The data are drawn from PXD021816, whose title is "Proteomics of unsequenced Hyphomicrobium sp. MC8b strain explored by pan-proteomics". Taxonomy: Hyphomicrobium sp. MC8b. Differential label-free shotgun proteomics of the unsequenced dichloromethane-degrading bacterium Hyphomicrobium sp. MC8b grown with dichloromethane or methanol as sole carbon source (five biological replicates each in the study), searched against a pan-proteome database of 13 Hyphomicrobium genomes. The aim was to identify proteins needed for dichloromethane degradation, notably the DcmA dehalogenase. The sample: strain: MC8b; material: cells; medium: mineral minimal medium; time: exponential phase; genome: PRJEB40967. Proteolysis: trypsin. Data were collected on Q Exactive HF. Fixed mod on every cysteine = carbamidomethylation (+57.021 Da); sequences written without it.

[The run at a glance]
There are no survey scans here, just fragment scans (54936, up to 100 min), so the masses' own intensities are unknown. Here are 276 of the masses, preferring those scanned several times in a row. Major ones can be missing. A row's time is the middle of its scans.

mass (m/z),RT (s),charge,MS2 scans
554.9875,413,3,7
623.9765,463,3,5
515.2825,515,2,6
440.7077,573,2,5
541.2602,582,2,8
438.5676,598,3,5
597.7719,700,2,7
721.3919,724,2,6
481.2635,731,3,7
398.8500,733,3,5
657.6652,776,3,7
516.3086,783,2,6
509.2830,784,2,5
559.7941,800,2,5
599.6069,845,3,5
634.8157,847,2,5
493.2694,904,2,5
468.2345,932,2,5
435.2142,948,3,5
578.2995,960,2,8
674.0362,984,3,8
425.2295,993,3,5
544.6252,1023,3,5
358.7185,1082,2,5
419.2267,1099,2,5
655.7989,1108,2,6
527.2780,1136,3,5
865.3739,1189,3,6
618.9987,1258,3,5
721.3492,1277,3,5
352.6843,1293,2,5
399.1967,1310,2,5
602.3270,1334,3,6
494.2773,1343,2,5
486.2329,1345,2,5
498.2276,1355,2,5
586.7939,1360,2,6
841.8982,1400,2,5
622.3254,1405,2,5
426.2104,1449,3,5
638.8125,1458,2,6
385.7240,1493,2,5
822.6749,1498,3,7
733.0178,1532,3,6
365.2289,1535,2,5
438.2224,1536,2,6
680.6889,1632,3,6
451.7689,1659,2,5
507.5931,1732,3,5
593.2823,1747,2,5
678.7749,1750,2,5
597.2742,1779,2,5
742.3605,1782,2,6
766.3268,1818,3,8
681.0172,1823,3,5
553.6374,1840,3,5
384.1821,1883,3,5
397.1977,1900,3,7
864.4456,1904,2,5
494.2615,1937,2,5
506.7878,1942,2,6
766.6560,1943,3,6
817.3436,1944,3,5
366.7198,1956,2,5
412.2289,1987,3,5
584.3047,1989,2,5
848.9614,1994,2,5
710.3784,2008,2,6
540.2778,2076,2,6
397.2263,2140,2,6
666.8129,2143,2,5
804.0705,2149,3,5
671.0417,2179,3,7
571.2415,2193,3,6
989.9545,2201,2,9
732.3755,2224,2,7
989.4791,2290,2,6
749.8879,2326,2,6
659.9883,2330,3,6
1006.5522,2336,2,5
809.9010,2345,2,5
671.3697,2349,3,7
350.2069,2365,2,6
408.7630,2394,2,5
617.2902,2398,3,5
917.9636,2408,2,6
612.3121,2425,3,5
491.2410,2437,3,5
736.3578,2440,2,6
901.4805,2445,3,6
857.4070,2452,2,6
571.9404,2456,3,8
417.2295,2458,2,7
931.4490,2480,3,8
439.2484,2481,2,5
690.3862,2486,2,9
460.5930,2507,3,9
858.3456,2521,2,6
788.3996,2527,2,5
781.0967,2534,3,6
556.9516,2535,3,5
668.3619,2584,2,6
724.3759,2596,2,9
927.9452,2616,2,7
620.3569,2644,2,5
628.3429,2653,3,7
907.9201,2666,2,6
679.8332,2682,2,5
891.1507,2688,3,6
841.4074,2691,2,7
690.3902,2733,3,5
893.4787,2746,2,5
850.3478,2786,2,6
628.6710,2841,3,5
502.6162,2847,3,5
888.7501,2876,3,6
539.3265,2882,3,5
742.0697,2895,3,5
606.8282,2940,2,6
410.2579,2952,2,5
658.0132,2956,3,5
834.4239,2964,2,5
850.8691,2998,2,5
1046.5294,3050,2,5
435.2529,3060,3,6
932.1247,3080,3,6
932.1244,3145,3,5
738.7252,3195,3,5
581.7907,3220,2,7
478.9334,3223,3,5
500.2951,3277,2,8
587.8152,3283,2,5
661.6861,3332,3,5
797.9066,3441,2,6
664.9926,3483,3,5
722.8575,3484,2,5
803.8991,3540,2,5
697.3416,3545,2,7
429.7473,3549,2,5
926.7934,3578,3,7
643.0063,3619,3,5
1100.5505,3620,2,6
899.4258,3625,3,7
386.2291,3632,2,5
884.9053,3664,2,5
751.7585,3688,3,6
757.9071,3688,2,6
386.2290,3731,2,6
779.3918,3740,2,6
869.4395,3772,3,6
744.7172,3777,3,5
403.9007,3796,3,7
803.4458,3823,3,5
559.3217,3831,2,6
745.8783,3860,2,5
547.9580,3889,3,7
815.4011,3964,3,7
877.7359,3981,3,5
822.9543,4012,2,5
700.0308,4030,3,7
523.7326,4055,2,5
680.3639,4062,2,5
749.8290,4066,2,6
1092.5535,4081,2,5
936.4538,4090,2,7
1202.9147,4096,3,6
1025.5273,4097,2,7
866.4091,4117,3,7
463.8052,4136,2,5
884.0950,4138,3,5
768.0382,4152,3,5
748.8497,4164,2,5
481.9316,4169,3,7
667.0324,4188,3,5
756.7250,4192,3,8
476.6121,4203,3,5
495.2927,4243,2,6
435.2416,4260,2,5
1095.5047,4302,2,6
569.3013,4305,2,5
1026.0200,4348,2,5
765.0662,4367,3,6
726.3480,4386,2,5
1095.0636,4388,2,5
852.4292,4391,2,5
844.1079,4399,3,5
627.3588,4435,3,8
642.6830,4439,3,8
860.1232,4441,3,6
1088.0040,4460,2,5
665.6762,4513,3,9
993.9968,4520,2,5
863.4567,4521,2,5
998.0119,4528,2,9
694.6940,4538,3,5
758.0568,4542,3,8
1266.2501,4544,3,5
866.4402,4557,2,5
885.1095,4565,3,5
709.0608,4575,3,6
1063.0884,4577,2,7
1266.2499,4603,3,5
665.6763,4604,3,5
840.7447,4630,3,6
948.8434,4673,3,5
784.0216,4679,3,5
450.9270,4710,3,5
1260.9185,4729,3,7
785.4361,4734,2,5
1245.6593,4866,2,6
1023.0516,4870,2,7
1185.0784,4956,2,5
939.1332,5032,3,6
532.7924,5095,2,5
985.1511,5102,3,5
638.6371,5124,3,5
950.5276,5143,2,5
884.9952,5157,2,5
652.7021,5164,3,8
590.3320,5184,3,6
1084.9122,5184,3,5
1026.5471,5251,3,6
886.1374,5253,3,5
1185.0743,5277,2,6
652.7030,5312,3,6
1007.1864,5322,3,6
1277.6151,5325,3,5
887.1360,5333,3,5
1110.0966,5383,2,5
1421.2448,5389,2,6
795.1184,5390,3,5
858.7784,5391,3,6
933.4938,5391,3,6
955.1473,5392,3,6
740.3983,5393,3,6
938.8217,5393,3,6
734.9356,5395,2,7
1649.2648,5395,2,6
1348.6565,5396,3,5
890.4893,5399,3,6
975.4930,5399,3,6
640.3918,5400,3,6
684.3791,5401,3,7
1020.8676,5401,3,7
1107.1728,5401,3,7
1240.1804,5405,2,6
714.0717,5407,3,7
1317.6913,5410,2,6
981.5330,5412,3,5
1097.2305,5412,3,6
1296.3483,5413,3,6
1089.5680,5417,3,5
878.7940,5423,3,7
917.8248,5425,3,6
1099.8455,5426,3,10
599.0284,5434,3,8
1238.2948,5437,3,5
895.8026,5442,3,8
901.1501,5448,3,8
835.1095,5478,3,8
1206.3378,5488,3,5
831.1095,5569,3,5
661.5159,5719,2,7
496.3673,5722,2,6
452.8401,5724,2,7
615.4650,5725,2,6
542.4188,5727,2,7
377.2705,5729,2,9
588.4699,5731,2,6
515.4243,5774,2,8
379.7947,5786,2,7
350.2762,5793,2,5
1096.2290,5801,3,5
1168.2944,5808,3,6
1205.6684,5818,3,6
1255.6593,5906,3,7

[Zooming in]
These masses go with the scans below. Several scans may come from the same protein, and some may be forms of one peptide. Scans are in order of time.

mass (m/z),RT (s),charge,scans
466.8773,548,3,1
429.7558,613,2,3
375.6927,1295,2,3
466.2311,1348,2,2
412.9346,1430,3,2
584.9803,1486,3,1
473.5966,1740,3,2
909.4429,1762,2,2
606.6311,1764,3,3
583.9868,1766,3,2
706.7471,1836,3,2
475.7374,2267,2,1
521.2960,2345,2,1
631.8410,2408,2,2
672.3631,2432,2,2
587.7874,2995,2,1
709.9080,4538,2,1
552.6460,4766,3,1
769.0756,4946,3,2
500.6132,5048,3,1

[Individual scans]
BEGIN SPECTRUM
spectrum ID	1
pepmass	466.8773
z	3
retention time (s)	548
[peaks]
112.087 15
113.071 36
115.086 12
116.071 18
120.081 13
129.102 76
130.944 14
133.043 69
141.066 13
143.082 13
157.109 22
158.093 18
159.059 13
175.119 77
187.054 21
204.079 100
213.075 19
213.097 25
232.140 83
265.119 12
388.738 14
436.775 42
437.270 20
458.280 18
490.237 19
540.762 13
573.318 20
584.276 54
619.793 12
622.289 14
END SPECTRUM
Identified fragments:
- 175.119: y1 +R
- 232.140: y2 +G
- 622.289: y5 +NFE
- 490.237: y8^2 +SNR
- 540.762: y9^2 +T
- 584.276: y10^2 +S
- 619.793: y11^2 +A
- 157.109: y1-18
- 158.093: y1-17
- 133.043: a1
- 204.079: a2
- 112.087: imm. R-17
- 120.081: imm. F
Proposed sequence: CASTSNRNFEGR
Est. probability: 99%
Other possibilities: none found
From: 3-isopropylmalate dehydratase large subunit (leuC, A0A1I7NT87, Hyphomicrobium facile)

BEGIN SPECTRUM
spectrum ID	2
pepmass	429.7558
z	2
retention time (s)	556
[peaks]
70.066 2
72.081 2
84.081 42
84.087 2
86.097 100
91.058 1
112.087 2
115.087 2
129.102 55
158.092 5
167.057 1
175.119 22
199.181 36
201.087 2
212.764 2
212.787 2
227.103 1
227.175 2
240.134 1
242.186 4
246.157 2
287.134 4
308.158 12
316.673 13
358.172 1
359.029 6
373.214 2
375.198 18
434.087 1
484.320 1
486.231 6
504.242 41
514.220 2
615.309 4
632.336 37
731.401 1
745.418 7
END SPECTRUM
Identified fragments:
- 175.119: y1 +R
- 375.198: y3 +AE
- 504.242: y4 +E
- 632.336: y5 +K
- 316.673: y5^2
- 745.418: y6 +L
- 373.214: y6^2
- 227.175: b2 +LL
- 158.092: y1-17
- 287.134: y2-17
- 358.172: y3-17
- 486.231: y4-18
- 615.309: y5-17
- 308.158: y5-17^2
- 199.181: a2
- 201.087: internal-EA
- 242.186: internal-LK
- 84.081: imm. K-17
- 86.097: imm. L/I
- 112.087: imm. R-17
Proposed sequence: LLKEAER
Est. probability: 85%
Other possibilities: something else, 15%
From: Large ribosomal subunit assembly factor BipA (bipA, A0A1I7NT25, Hyphomicrobium facile)

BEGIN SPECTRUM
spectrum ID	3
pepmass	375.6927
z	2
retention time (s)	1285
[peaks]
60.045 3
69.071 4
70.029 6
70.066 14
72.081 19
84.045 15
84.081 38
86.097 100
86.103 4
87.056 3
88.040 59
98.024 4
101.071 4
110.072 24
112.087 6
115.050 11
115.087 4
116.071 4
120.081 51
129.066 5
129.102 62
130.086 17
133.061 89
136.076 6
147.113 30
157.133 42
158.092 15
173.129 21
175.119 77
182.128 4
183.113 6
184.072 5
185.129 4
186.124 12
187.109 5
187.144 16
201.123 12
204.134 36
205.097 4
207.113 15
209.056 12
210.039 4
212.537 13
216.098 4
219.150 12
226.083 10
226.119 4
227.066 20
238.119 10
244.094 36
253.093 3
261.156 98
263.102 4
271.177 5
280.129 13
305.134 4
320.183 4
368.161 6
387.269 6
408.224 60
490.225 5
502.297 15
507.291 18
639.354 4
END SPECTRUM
Identified fragments:
- 147.113: y1 +K
- 204.134: y2 +G
- 261.156: y3 +G
- 408.224: y4 +F
- 507.291: y5 +V
- 244.094: b2 +DQ
- 490.225: b4 +VF
- 129.102: y1-18
- 130.086: y1-17
- 186.124: y2-18
- 187.109: y2-17
- 226.083: b2-18
- 227.066: b2-17
- 88.040: a1
- 216.098: a2
- 72.081: imm. V
- 84.045: imm. Q-17
- 84.081: imm. K-17
- 101.071: imm. Q
- 120.081: imm. F
Proposed sequence: DQVFGGK
Est. probability: 99%
Other possibilities: none found

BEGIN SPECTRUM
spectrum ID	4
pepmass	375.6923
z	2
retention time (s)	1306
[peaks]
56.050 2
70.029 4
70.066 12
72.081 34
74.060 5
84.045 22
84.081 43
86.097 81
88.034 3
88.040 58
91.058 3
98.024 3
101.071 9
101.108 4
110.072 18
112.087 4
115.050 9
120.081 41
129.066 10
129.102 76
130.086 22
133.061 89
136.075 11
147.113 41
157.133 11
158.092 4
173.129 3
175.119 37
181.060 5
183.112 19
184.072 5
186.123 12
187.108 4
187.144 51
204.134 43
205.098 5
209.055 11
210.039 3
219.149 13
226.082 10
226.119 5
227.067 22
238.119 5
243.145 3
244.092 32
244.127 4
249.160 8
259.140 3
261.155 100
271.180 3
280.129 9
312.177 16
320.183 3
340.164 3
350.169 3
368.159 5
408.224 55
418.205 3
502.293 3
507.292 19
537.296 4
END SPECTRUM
The same precursor as scan 3 and at about the same time. The peaks in common include that scan's b2, y1, y2, y3, y4 and y5.
Identified fragments:
- 147.113: y1 +K
- 204.134: y2 +G
- 261.155: y3 +G
- 408.224: y4 +F
- 507.292: y5 +V
- 244.092: b2 +DQ
- 129.102: y1-18
- 130.086: y1-17
- 186.123: y2-18
- 187.108: y2-17
- 243.145: y3-18
- 244.127: y3-17
- 226.082: b2-18
- 227.067: b2-17
- 88.040: a1
- 115.050: internal-GG
- 205.098: internal-FG
- 72.081: imm. V
- 84.045: imm. Q-17
- 84.081: imm. K-17
- 101.071: imm. Q
- 101.108: imm. K
- 120.081: imm. F
Proposed sequence: DQVFGGK
Est. probability: 99%
Other possibilities: none found

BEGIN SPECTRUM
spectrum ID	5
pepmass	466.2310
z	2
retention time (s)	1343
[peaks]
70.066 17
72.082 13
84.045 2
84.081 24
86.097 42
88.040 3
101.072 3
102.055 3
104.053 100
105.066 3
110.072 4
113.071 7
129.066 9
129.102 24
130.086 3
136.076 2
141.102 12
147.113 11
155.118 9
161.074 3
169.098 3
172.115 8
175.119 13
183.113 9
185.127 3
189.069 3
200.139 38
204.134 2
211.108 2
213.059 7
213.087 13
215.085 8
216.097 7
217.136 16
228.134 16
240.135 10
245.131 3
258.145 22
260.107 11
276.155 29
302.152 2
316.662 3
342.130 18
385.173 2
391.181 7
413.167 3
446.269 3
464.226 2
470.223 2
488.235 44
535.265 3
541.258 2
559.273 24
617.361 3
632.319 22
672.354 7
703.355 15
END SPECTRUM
Identified fragments:
- 147.113: y1 +K
- 276.155: y2 +E
- 391.181: y3 +D
- 488.235: y4 +P
- 559.273: y5 +A
- 672.354: y6 +I
- 129.066: b2 +AG
- 260.107: b3 +M
- 129.102: y1-18
- 130.086: y1-17
- 258.145: y2-18
- 470.223: y4-18
- 541.258: y5-18
- 101.072: a2
- 141.102: internal-AP-28
- 161.074: internal-GM-28
- 169.098: internal-AP
- 185.127: internal-IA
- 189.069: internal-GM
- 213.087: internal-PD
- 217.136: internal-MI-28
- 245.131: internal-MI
- 302.152: internal-GMI
- 342.130: internal-PDE
- 413.167: internal-APDE
- 70.066: imm. P
- 84.045: imm. E-18
- 84.081: imm. K-17
- 86.097: imm. L/I
- 88.040: imm. D
- 102.055: imm. E
- 104.053: imm. M
Proposed sequence: AGMIAPDEK
Est. probability: 99%
Other possibilities: none found
From: 3-isopropylmalate dehydratase large subunit (leuC, A0A1I7NT87, Hyphomicrobium facile)

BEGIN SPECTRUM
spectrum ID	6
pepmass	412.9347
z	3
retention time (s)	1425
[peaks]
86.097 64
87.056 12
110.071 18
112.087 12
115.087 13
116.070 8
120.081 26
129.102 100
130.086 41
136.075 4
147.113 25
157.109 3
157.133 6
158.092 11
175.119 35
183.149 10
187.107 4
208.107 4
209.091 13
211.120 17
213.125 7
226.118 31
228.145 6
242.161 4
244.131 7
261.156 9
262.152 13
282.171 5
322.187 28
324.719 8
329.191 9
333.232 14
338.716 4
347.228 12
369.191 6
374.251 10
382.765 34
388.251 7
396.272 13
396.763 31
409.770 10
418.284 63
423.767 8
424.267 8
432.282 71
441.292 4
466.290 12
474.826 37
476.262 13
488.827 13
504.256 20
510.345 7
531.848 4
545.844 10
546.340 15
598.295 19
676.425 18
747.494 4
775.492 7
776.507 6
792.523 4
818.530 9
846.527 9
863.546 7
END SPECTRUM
Identified fragments:
- 147.113: y1 +K
- 261.156: y2 +N
- 242.161: b4^2
- 347.228: b6^2 +PI
- 792.523: b7 +V
- 396.763: b7^2
- 432.282: b8^2 +A
- 488.827: b9^2 +I
- 545.844: b10^2 +N
- 129.102: y1-18
- 130.086: y1-17
- 244.131: y2-17
- 466.290: b4-17
- 282.171: b5-17^2
- 676.425: b6-17
- 338.716: b6-17^2
- 775.492: b7-17
- 388.251: b7-17^2
- 846.527: b8-17
- 423.767: b8-17^2
- 424.267: internal-GLRP
- 86.097: imm. L/I
- 87.056: imm. N
- 112.087: imm. R-17
Proposed sequence: RGLRPIVAINK
Est. probability: 99%
Other possibilities: none found
From: Large ribosomal subunit assembly factor BipA (bipA, A0A1I7NT25, Hyphomicrobium facile)

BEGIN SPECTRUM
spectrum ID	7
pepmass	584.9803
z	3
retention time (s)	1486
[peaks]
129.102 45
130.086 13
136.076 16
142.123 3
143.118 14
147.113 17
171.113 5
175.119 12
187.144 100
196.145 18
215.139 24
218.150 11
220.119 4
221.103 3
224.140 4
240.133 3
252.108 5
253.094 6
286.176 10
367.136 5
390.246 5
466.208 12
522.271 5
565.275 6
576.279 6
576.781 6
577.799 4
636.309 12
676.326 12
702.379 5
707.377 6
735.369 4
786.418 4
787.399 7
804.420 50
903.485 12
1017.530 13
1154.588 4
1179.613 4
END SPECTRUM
Identified fragments:
- 147.113: y1 +K
- 390.246: y3 +RS
- 804.420: y7
- 903.485: y8 +V
- 1017.530: y9 +N
- 1154.588: y10 +H
- 577.799: y10^2
- 215.139: b2 +TL
- 286.176: b3 +A
- 129.102: y1-18
- 130.086: y1-17
- 786.418: y7-18
- 787.399: y7-17
- 676.326: y12-17^2
- 187.144: a2
- 143.118: internal-AV-28
- 171.113: internal-AV
- 252.108: internal-HN
- 253.094: internal-DH
- 367.136: internal-DHN
- 466.208: internal-VDHN
Proposed sequence: TLAVVDHNVPTTDRSK
Est. probability: 99%
Other possibilities: none found
From: 3-isopropylmalate dehydratase large subunit (leuC, A0A1I7NT87, Hyphomicrobium facile)

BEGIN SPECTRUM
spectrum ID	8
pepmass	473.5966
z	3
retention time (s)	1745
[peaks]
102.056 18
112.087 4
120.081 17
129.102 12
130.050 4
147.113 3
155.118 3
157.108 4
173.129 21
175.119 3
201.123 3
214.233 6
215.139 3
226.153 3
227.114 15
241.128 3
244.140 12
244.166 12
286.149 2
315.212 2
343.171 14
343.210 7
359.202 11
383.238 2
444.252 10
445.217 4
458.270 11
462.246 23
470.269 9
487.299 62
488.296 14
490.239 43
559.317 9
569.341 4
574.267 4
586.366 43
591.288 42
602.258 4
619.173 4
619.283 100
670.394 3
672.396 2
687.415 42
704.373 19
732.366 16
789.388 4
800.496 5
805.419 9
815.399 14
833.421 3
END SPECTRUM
Identified fragments:
- 147.113: y1 +K
- 244.166: y2 +P
- 487.299: y4 +SR
- 586.366: y5 +V
- 687.415: y6 +T
- 800.496: y7 +L
- 286.149: b2 +RE
- 343.171: b3 +G
- 490.239: b4 +F
- 619.283: b5 +E
- 732.366: b6 +L
- 833.421: b7 +T
- 129.102: y1-18
- 226.153: y2-18
- 383.238: y3-17
- 470.269: y4-17
- 569.341: y5-17
- 670.394: y6-17
- 602.258: b5-17
- 815.399: b7-18
- 462.246: a4
- 591.288: a5
- 704.373: a6
- 805.419: a7
- 173.129: internal-TV-28
- 201.123: internal-TV
- 215.139: internal-LT
- 244.140: internal-SR
- 343.210: internal-VSR
- 444.252: internal-TVSR
- 102.056: imm. E
- 112.087: imm. R-17
- 120.081: imm. F
Proposed sequence: REGFELTVSRPK
Est. probability: 99%
Other possibilities: none found
From: Large ribosomal subunit assembly factor BipA (bipA, A0A1I7NT25, Hyphomicrobium facile)

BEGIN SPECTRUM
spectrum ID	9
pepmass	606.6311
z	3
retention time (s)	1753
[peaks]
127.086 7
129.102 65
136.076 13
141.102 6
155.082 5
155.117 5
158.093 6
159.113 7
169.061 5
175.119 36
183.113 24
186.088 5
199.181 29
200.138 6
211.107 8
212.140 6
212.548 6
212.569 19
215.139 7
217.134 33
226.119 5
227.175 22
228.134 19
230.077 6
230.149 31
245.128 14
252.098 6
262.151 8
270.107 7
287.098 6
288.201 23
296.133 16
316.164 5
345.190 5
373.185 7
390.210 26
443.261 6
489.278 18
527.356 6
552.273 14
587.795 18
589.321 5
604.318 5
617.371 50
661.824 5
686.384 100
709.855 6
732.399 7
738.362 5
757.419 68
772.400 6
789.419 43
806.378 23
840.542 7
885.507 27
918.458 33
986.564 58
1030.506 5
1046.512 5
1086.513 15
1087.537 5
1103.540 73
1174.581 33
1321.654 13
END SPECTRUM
Identified fragments:
- 175.119: y1 +R
- 262.151: y2 +S
- 390.210: y3 +Q
- 489.278: y4 +V
- 617.371: y5 +K
- 732.399: y6 +D
- 789.419: y7 +G
- 918.458: y8 +E
- 1046.512: y9 +Q
- 1103.540: y10 +G
- 552.273: y10^2
- 1174.581: y11 +A
- 587.795: y11^2
- 1321.654: y12 +F
- 709.855: y13^2 +P
- 738.362: y14^2 +G
- 228.134: b2 +IN
- 158.093: y1-17
- 245.128: y2-17
- 373.185: y3-17
- 772.400: y7-17
- 1086.513: y10-17
- 211.107: b2-17
- 200.138: a2
- 127.086: internal-GP-28
- 155.082: internal-GP
- 186.088: internal-GQ
- 230.077: internal-ND
- 270.107: internal-DGP
- 287.098: internal-NDG
- 316.164: internal-PFA
- 443.261: internal-KVQS
Proposed sequence: INDGPFAGQEGDKVQSR
Est. probability: 99%
Other possibilities: none found
From: Large ribosomal subunit assembly factor BipA (bipA, A0A1I7NT25, Hyphomicrobium facile)

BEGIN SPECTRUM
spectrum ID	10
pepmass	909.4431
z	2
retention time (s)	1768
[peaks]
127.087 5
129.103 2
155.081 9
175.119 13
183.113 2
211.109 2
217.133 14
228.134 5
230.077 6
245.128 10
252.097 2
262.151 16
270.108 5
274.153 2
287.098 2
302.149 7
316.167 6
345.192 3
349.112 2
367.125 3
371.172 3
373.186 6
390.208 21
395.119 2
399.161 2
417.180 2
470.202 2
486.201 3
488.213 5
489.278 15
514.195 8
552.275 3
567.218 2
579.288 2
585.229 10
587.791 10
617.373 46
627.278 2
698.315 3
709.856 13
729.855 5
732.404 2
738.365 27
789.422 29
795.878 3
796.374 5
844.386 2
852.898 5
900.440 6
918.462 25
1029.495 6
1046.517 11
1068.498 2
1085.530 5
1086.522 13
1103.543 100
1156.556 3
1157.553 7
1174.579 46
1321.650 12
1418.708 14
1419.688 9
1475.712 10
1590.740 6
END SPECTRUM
Same neutral mass as scan 9, at another charge and at about the same time. The peaks in common include that scan's y9, y10, y10^2, y11, y11^2, y12, y13^2 and y14^2.
Identified fragments:
- 175.119: y1 +R
- 262.151: y2 +S
- 390.208: y3 +Q
- 489.278: y4 +V
- 617.373: y5 +K
- 732.404: y6 +D
- 789.422: y7 +G
- 918.462: y8 +E
- 1046.517: y9 +Q
- 1103.543: y10 +G
- 552.275: y10^2
- 1174.579: y11 +A
- 587.791: y11^2
- 1321.650: y12 +F
- 1418.708: y13 +P
- 709.856: y13^2
- 1475.712: y14 +G
- 738.365: y14^2
- 1590.740: y15 +D
- 795.878: y15^2
- 852.898: y16^2 +N
- 228.134: b2 +IN
- 373.186: y3-17
- 1029.495: y9-17
- 1085.530: y10-18
- 1086.522: y10-17
- 1156.556: y11-18
- 1157.553: y11-17
- 579.288: y11-17^2
- 729.855: y14-17^2
- 844.386: y16-17^2
- 211.109: b2-17
- 627.278: b6-17
- 698.315: b7-17
- 900.440: p-18^2
- 127.087: internal-GP-28
- 155.081: internal-GP
- 217.133: internal-PF-28
- 230.077: internal-ND
- 245.128: internal-PF
- 270.108: internal-DGP
- 287.098: internal-NDG
- 302.149: internal-GPF
- 316.167: internal-PFA
- 417.180: internal-DGPF
- 796.374: y15^2+i
Proposed sequence: INDGPFAGQEGDKVQSR
Est. probability: 99%
Other possibilities: none found
From: Large ribosomal subunit assembly factor BipA (bipA, A0A1I7NT25, Hyphomicrobium facile)

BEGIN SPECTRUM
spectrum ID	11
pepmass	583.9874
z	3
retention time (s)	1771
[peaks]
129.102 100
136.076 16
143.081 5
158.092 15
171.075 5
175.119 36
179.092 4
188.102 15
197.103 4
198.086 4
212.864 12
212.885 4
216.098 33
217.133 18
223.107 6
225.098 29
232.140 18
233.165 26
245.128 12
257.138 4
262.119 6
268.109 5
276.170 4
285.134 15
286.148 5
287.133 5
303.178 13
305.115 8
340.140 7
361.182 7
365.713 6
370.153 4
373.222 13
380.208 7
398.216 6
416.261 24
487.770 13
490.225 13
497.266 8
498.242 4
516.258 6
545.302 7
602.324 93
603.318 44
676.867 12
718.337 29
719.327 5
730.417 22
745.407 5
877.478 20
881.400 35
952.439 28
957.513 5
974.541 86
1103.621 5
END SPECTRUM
Identified fragments:
- 175.119: y1 +R
- 232.140: y2 +G
- 303.178: y3 +A
- 416.261: y4 +I
- 545.302: y5 +E
- 602.324: y6 +G
- 730.417: y7 +K
- 365.713: y7^2
- 877.478: y8 +F
- 974.541: y9 +P
- 487.770: y9^2
- 676.867: y12^2 +SYK
- 497.266: y13^3 +H
- 398.216: b3 +LFH
- 603.318: b10^2
- 158.092: y1-17
- 286.148: y3-17
- 957.513: y9-17
- 380.208: b3-18
- 233.165: a2
- 197.103: internal-HS-28
- 217.133: internal-PF-28
- 225.098: internal-HS
- 245.128: internal-PF
- 257.138: internal-FH-28
- 276.170: internal-FK
- 285.134: internal-FH
- 373.222: internal-KPF
- 516.258: internal-HSYK
- 136.076: imm. Y
Proposed sequence: LFHSYKPFKGEIAGR
Est. probability: 99%
Other possibilities: none found
From: a variant or close relative of Large ribosomal subunit assembly factor BipA (bipA, A0A1I7NT25, Hyphomicrobium facile)

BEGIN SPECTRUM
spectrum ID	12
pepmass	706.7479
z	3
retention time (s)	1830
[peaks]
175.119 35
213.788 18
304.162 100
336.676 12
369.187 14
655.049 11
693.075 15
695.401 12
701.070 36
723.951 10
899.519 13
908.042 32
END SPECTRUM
Identified fragments:
- 175.119: y1 +R
- 304.162: y2 +E
- 336.676: y5^2 +RPD
- 723.951: b13^2
- 908.042: b16^2 +RPD
- 701.070: p-17^3
- 369.187: internal-DRP
Proposed sequence: RGLRPIVAINKIDRPDER
Est. probability: 60%
Other possibilities: something else, 40%
From: Large ribosomal subunit assembly factor BipA (bipA, A0A1I7NT25, Hyphomicrobium facile), if the peptide is right

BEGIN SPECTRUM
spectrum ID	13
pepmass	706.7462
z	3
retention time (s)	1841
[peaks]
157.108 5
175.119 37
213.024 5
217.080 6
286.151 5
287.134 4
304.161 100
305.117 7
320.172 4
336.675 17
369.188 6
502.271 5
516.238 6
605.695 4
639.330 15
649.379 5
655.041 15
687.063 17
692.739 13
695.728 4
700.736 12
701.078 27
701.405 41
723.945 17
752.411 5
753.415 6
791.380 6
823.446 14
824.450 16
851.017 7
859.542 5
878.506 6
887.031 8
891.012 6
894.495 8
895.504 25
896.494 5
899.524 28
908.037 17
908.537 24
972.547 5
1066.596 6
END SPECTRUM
Identified fragments:
- 175.119: y1 +R
- 304.161: y2 +E
- 516.238: y4 +PD
- 336.675: y5^2 +R
- 723.945: b13^2
- 908.037: b16^2 +RPD
- 972.547: b17^2 +E
- 157.108: y1-18
- 286.151: y2-18
- 287.134: y2-17
- 899.524: b16-17^2
- 700.736: p-18^3
- 701.078: p-17^3
- 369.188: internal-DRP
- 908.537: b16^2+i
Proposed sequence: RGLRPIVAINKIDRPDER
Est. probability: 60%
Other possibilities: something else, 40%
From: Large ribosomal subunit assembly factor BipA (bipA, A0A1I7NT25, Hyphomicrobium facile), if the peptide is right

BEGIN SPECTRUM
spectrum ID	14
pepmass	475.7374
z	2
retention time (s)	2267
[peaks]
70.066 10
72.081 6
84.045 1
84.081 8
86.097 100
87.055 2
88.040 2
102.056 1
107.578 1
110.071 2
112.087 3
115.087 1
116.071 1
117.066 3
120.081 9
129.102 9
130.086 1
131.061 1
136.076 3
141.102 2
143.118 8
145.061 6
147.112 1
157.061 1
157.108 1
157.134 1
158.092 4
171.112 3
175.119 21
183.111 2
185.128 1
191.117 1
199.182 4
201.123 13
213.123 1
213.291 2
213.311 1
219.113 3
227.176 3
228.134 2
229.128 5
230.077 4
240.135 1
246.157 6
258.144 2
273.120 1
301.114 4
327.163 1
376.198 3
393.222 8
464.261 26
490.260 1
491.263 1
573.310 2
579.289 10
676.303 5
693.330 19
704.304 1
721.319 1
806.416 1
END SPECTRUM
Identified fragments:
- 175.119: y1 +R
- 246.157: y2 +A
- 393.222: y3 +F
- 464.261: y4 +A
- 579.289: y5 +D
- 693.330: y6 +N
- 806.416: y7 +L
- 145.061: b2 +SG
- 258.144: b3 +L
- 157.108: y1-18
- 158.092: y1-17
- 229.128: y2-17
- 376.198: y3-17
- 676.303: y6-17
- 240.135: b3-18
- 117.066: a2
- 143.118: internal-GL-28
- 171.112: internal-GL
- 191.117: internal-AF-28
- 219.113: internal-AF
- 228.134: internal-LN
- 230.077: internal-ND
- 301.114: internal-NDA
- 86.097: imm. L/I
- 87.055: imm. N
- 88.040: imm. D
- 112.087: imm. R-17
- 120.081: imm. F
Proposed sequence: SGLNDAFAR
Est. probability: 99%
Other possibilities: none found
From: TonB family C-terminal domain-containing protein (SAMN04488557_1093, A0A1I7N2C0, Hyphomicrobium facile)

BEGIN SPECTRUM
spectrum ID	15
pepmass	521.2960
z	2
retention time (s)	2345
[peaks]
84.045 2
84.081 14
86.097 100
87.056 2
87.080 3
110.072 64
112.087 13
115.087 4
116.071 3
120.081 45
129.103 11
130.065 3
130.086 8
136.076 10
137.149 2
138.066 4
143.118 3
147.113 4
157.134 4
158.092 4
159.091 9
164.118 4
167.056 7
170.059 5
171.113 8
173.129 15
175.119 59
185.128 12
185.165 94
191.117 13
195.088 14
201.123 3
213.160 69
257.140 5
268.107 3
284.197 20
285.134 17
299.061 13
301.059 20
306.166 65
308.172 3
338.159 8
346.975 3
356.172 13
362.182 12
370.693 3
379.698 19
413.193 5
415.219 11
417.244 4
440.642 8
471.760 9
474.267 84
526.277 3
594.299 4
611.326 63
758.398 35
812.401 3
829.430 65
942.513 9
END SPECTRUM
Identified fragments:
- 175.119: y1 +R
- 417.244: y3 +LE
- 474.267: y4 +G
- 611.326: y5 +H
- 306.166: y5^2
- 758.398: y6 +F
- 379.698: y6^2
- 829.430: y7 +A
- 415.219: y7^2
- 942.513: y8 +L
- 471.760: y8^2
- 213.160: b2 +VL
- 284.197: b3 +A
- 158.092: y1-17
- 594.299: y5-17
- 370.693: y6-18^2
- 812.401: y7-17
- 185.165: a2
- 143.118: internal-GL-28
- 157.134: internal-LA-28
- 171.113: internal-GL
- 185.128: internal-LA
- 195.088: internal-HG
- 257.140: internal-FH-28
- 285.134: internal-FH
- 308.172: internal-HGL
- 356.172: internal-AFH
- 413.193: internal-AFHG
- 84.045: imm. E-18
- 86.097: imm. L/I
- 110.072: imm. H
- 112.087: imm. R-17
- 120.081: imm. F
Proposed sequence: VLAFHGLER
Est. probability: 99%
Other possibilities: none found
From: Large ribosomal subunit assembly factor BipA (bipA, A0A1I7NT25, Hyphomicrobium facile)

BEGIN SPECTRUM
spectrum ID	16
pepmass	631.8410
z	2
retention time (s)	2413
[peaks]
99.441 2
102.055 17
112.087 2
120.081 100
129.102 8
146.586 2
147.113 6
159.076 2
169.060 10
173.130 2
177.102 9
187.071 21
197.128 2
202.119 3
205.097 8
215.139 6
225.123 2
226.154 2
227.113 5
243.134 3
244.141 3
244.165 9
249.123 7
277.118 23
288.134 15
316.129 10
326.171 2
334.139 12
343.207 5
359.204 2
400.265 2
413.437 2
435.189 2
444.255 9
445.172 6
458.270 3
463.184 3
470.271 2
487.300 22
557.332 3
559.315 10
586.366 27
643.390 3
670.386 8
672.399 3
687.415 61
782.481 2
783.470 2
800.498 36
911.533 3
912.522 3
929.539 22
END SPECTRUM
Compared with scan 8, the neutral mass is about 156.10 Da lighter. The peaks in common include that scan's y1, y2, y4, y5, y6 and y7. Moved by the same mass: scan 8's b3 to 187.071 (b2 here), b4 to 334.139 (b3 here), b5 to 463.184 (b4 here).
Identified fragments:
- 147.113: y1 +K
- 244.165: y2 +P
- 400.265: y3 +R
- 487.300: y4 +S
- 586.366: y5 +V
- 687.415: y6 +T
- 800.498: y7 +L
- 929.539: y8 +E
- 187.071: b2 +EG
- 334.139: b3 +F
- 463.184: b4 +E
- 129.102: y1-18
- 226.154: y2-18
- 470.271: y4-17
- 670.386: y6-17
- 782.481: y7-18
- 783.470: y7-17
- 911.533: y8-18
- 912.522: y8-17
- 169.060: b2-18
- 316.129: b3-18
- 445.172: b4-18
- 102.055: a1
- 159.076: a2
- 435.189: a4
- 177.102: internal-GF-28
- 197.128: internal-LT-18
- 205.097: internal-GF
- 215.139: internal-LT
- 225.123: internal-EL-18
- 243.134: internal-EL
- 244.141: internal-SR
- 249.123: internal-FE-28
- 277.118: internal-FE
- 343.207: internal-VSR
- 444.255: internal-TVSR
- 112.087: imm. R-17
- 120.081: imm. F
Proposed sequence: EGFELTVSRPK
Est. probability: 99%
Other possibilities: none found
From: Large ribosomal subunit assembly factor BipA (bipA, A0A1I7NT25, Hyphomicrobium facile)

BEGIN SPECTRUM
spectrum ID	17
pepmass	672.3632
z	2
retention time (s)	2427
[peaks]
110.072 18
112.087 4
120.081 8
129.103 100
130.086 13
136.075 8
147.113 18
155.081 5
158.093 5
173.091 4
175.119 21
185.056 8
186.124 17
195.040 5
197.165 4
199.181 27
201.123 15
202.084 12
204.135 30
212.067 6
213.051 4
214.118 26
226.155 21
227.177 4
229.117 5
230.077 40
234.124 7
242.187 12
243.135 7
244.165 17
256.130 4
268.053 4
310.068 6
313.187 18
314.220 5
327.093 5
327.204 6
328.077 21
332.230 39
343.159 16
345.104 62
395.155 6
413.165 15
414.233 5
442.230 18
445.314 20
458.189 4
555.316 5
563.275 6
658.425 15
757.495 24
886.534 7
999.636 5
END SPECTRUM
Identified fragments:
- 147.113: y1 +K
- 204.135: y2 +G
- 332.230: y3 +K
- 445.314: y4 +L
- 658.425: y6 +NV
- 757.495: y7 +V
- 886.534: y8 +E
- 230.077: b2 +DN
- 345.104: b3 +D
- 458.189: b4 +L
- 129.103: y1-18
- 130.086: y1-17
- 186.124: y2-18
- 314.220: y3-18
- 212.067: b2-18
- 213.051: b2-17
- 327.093: b3-18
- 328.077: b3-17
- 202.084: a2
- 201.123: internal-DL-28
- 214.118: internal-VN
- 229.117: internal-DL
- 242.187: internal-LK
- 243.135: internal-LE
- 313.187: internal-VNV
- 327.204: internal-NVL
- 343.159: internal-NDL
- 442.230: internal-EVNV
Proposed sequence: DNDLEVNVLKGK
Est. probability: 50%
Other possibilities: DNDLEVNVIKGK, 50%
From: a variant or close relative of Large ribosomal subunit assembly factor BipA (bipA, A0A1I7NT25, Hyphomicrobium facile)

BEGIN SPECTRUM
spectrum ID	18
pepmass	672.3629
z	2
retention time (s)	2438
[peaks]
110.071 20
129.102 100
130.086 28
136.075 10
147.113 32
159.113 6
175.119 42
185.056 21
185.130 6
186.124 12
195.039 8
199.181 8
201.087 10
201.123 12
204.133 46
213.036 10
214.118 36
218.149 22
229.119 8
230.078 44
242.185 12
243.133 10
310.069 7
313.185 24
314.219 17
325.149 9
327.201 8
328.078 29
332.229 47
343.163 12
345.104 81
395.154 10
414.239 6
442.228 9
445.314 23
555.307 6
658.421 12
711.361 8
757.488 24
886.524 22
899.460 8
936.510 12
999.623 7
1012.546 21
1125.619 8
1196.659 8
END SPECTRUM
Identified fragments:
- 147.113: y1 +K
- 204.133: y2 +G
- 332.229: y3 +K
- 445.314: y4 +L
- 658.421: y6 +NV
- 757.488: y7 +V
- 886.524: y8 +E
- 999.623: y9 +L
- 230.078: b2 +DN
- 345.104: b3 +D
- 129.102: y1-18
- 130.086: y1-17
- 186.124: y2-18
- 314.219: y3-18
- 328.078: b3-17
- 201.123: internal-DL-28
- 214.118: internal-VN
- 229.119: internal-DL
- 242.185: internal-LK
- 243.133: internal-LE
- 313.185: internal-VNV
- 327.201: internal-NVL
- 343.163: internal-NDL
- 442.228: internal-EVNV
Proposed sequence: DNDLEVNVLKGK
Est. probability: 50%
Other possibilities: DNDLEVNVIKGK, 50%
From: a variant or close relative of Large ribosomal subunit assembly factor BipA (bipA, A0A1I7NT25, Hyphomicrobium facile)

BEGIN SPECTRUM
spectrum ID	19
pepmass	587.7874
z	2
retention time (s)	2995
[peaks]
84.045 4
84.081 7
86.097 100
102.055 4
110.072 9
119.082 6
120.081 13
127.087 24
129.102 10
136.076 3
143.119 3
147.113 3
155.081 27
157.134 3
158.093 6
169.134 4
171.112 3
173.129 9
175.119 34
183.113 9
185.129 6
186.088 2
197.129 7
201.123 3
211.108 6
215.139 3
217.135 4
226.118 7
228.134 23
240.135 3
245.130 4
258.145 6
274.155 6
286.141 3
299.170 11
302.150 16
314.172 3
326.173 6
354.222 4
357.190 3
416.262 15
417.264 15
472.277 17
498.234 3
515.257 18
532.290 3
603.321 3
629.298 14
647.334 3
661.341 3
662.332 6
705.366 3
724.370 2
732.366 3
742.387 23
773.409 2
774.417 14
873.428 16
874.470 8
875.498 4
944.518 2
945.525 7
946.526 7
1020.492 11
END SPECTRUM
Identified fragments:
- 175.119: y1 +R
- 515.257: y4 +PQD
- 629.298: y5 +N
- 742.387: y6 +I
- 873.428: y7 +M
- 1020.492: y8 +F
- 155.081: b2 +GP
- 302.150: b3 +F
- 158.093: y1-17
- 498.234: y4-17
- 724.370: y6-18
- 127.087: a2
- 274.155: a3
- 217.135: internal-PF-28
- 226.118: internal-PQ
- 228.134: internal-IN
- 245.130: internal-PF
- 84.045: imm. Q-17
- 86.097: imm. L/I
- 120.081: imm. F
Proposed sequence: GPFMINPQDR
Est. probability: 99%
Other possibilities: none found
From: a variant or close relative of Large ribosomal subunit assembly factor BipA (bipA, A0A1I7NT25, Hyphomicrobium facile)

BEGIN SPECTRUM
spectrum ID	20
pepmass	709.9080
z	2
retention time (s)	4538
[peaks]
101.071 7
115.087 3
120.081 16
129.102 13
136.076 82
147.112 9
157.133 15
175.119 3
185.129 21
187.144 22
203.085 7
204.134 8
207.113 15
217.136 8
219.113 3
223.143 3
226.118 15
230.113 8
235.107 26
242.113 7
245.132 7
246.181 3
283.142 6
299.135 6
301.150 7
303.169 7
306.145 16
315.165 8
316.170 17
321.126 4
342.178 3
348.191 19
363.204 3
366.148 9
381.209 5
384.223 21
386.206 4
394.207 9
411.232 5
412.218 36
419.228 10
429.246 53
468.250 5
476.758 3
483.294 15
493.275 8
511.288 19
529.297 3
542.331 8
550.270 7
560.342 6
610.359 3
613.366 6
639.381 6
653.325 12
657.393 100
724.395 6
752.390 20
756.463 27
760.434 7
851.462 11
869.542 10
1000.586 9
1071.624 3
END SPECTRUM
Identified fragments:
- 147.112: y1 +K
- 246.181: y2 +V
- 560.342: y6
- 657.393: y7 +P
- 756.463: y8 +V
- 869.542: y9 +I
- 1000.586: y10 +M
- 1071.624: y11 +A
- 185.129: b2 +LA
- 348.191: b3 +Y
- 419.228: b4 +A
- 550.270: b5 +M
- 129.102: y1-18
- 542.331: y6-18
- 639.381: y7-18
- 157.133: a2
- 242.113: internal-PGS
- 299.135: internal-PGSG
- 306.145: internal-AYA
- 315.165: internal-GSGL
- 316.170: internal-AMI
- 366.148: internal-YAM
- 412.218: internal-PGSGL
- 511.288: internal-PGSGLV
- 136.076: imm. Y
Proposed sequence: LAYAMIVPGSGLVK
Est. probability: 99%
Other possibilities: none found
From: 3-isopropylmalate dehydratase large subunit (leuC, A0A1I7NT87, Hyphomicrobium facile)

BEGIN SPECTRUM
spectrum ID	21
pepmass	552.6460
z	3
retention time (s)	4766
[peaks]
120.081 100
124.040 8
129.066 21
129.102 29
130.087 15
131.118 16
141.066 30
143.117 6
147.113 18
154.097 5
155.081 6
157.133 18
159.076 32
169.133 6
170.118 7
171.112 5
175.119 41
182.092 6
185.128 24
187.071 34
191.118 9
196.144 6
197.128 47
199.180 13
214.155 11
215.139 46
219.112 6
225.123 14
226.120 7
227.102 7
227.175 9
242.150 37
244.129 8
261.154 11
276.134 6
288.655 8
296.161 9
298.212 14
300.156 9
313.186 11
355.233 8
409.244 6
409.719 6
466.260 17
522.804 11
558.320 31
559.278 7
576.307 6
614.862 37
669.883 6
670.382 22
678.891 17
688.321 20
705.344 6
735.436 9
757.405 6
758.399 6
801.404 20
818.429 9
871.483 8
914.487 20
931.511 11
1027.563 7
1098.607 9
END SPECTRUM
Identified fragments:
- 175.119: y1 +R
- 576.307: y4 +NMR
- 288.655: y4^2
- 705.344: y5 +E
- 818.429: y6 +I
- 409.719: y6^2
- 931.511: y7 +L
- 466.260: y7^2
- 522.804: y8^2 +I
- 558.320: y9^2 +A
- 614.862: y10^2 +L
- 678.891: y11^2 +Q
- 735.436: y12^2 +L
- 187.071: b2 +GE
- 300.156: b3 +L
- 559.278: y4-17
- 688.321: y5-17
- 801.404: y6-17
- 914.487: y7-17
- 1027.563: y8-17
- 1098.607: y9-17
- 669.883: y11-18^2
- 670.382: y11-17^2
- 159.076: a2
- 298.212: internal-LAI
- 313.186: internal-QLA
- 355.233: internal-LQL
Proposed sequence: GELQLAILIENMRR
Est. probability: 99%
Other possibilities: none found
From: Large ribosomal subunit assembly factor BipA (bipA, A0A1I7NT25, Hyphomicrobium facile)

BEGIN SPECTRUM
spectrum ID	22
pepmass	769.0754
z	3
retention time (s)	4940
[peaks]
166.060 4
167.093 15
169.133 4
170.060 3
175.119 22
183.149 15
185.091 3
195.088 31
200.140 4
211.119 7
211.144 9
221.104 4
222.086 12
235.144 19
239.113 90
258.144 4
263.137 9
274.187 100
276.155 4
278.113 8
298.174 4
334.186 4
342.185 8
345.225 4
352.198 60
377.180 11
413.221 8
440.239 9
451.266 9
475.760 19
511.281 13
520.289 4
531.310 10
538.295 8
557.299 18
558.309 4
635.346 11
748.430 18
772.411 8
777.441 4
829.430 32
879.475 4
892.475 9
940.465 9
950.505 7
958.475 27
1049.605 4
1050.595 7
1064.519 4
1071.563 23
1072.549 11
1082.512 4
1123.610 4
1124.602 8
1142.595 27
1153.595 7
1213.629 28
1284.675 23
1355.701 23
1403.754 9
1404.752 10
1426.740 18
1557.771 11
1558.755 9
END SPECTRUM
Identified fragments:
- 175.119: y1 +R
- 274.187: y2 +V
- 772.411: y6
- 829.430: y7 +G
- 958.475: y8 +E
- 1071.563: y9 +L
- 1142.595: y10 +A
- 1213.629: y11 +A
- 1284.675: y12 +A
- 1355.701: y13 +A
- 1426.740: y14 +A
- 1557.771: y15 +M
- 239.113: b2 +TH
- 352.198: b3 +L
- 451.266: b4 +V
- 538.295: b5 +S
- 635.346: b6 +P
- 748.430: b7 +I
- 879.475: b8 +M
- 440.239: b8^2
- 950.505: b9 +A
- 475.760: b9^2
- 511.281: b10^2 +A
- 940.465: y8-18
- 221.104: b2-18
- 334.186: b3-18
- 520.289: b5-18
- 211.119: a2
- 167.093: internal-GH-28
- 183.149: internal-PI-28
- 185.091: internal-SP
- 195.088: internal-GH
- 211.144: internal-PI
- 298.174: internal-SPI
- 342.185: internal-PIM
- 413.221: internal-PIMA
Proposed sequence: THLVSPIMAAAAALEGHFVDVR
Est. probability: 99%
Other possibilities: none found
From: 3-isopropylmalate dehydratase large subunit (leuC, A0A1I7NT87, Hyphomicrobium facile)

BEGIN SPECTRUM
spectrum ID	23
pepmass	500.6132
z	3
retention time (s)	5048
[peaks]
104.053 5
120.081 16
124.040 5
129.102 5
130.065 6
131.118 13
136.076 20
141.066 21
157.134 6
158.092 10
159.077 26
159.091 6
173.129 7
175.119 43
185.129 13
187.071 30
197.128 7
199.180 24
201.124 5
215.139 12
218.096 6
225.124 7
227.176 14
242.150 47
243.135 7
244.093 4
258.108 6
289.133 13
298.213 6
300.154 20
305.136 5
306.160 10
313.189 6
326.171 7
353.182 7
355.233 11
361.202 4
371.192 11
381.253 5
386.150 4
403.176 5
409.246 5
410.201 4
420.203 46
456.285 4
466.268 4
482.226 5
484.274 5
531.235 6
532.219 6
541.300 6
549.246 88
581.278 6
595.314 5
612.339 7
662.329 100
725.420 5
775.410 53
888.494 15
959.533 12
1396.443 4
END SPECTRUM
Against scan 21, this peptide measures about 156.10 Da lighter. Shared peaks include scan 21's b2, b3 and y1. Shifted by that mass: that scan's y4 to 420.203 (y3 here), y5 to 549.246 (y4 here), y6 to 662.329 (y5 here), y7 to 775.410 (y6 here).
Identified fragments:
- 175.119: y1 +R
- 306.160: y2 +M
- 420.203: y3 +N
- 549.246: y4 +E
- 662.329: y5 +I
- 775.410: y6 +L
- 888.494: y7 +I
- 959.533: y8 +A
- 187.071: b2 +GE
- 300.154: b3 +L
- 541.300: b5 +QL
- 612.339: b6 +A
- 725.420: b7 +I
- 158.092: y1-17
- 289.133: y2-17
- 403.176: y3-17
- 531.235: y4-18
- 532.219: y4-17
- 410.201: b4-18
- 595.314: b6-17
- 159.077: a2
- 157.134: internal-LA-28
- 185.129: internal-LA
- 199.180: internal-IL-28
- 215.139: internal-EL-28
- 225.124: internal-EL-18
- 227.176: internal-IL
- 242.150: internal-LQ
- 243.135: internal-EL
- 244.093: internal-EN
- 298.213: internal-LAI
- 313.189: internal-QLA
- 353.182: internal-ELQ-18
- 355.233: internal-LQL
- 371.192: internal-ELQ
- 484.274: internal-ELQL
- 104.053: imm. M
Proposed sequence: GELQLAILIENMR
Est. probability: 99%
Other possibilities: none found
From: Large ribosomal subunit assembly factor BipA (bipA, A0A1I7NT25, Hyphomicrobium facile)

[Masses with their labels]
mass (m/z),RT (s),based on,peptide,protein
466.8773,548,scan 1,CASTSNRNFEGR,leuC
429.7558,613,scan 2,LLKEAER,bipA
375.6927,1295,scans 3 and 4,DQVFGGK,-
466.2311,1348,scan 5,AGMIAPDEK,leuC
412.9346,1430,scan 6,RGLRPIVAINK,bipA
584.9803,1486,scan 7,TLAVVDHNVPTTDRSK,leuC
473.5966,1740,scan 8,REGFELTVSRPK,bipA
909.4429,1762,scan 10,INDGPFAGQEGDKVQSR,bipA
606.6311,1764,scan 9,INDGPFAGQEGDKVQSR,bipA
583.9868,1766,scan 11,LFHSYKPFKGEIAGR,a variant or close relative of bipA
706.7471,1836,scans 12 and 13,RGLRPIVAINKIDRPDER (uncertain),"bipA, if the peptide is right"
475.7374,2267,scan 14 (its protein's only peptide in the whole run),SGLNDAFAR,TonB family C-terminal domain-containing protein (A0A1I7N2C0) (rests on one peptide)
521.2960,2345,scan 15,VLAFHGLER,bipA
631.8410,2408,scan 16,EGFELTVSRPK,bipA
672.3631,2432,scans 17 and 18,DNDLEVNVLKGK (I or L uncertain),a variant or close relative of bipA
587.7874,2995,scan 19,GPFMINPQDR,a variant or close relative of bipA
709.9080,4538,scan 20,LAYAMIVPGSGLVK,leuC
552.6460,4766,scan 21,GELQLAILIENMRR,bipA
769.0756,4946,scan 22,THLVSPIMAAAAALEGHFVDVR,leuC
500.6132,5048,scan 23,GELQLAILIENMR,bipA

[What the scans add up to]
- Scans 1, 5, 7, 20 and 22: 5 peptides of 3-isopropylmalate dehydratase large subunit (leuC, A0A1I7NT87, Hyphomicrobium facile). These scans cover residues 57-72, 230-238, 371-384, 425-436 and 443-464 of its 467 residues.
- Scans 2, 6, 8, 9, 10, 11, 15, 16, 17, 18, 19, 21 and 23: 11 peptides of Large ribosomal subunit assembly factor BipA (bipA, A0A1I7NT25, Hyphomicrobium facile) or of its close relatives. Scans 12 and 13 may belong here too.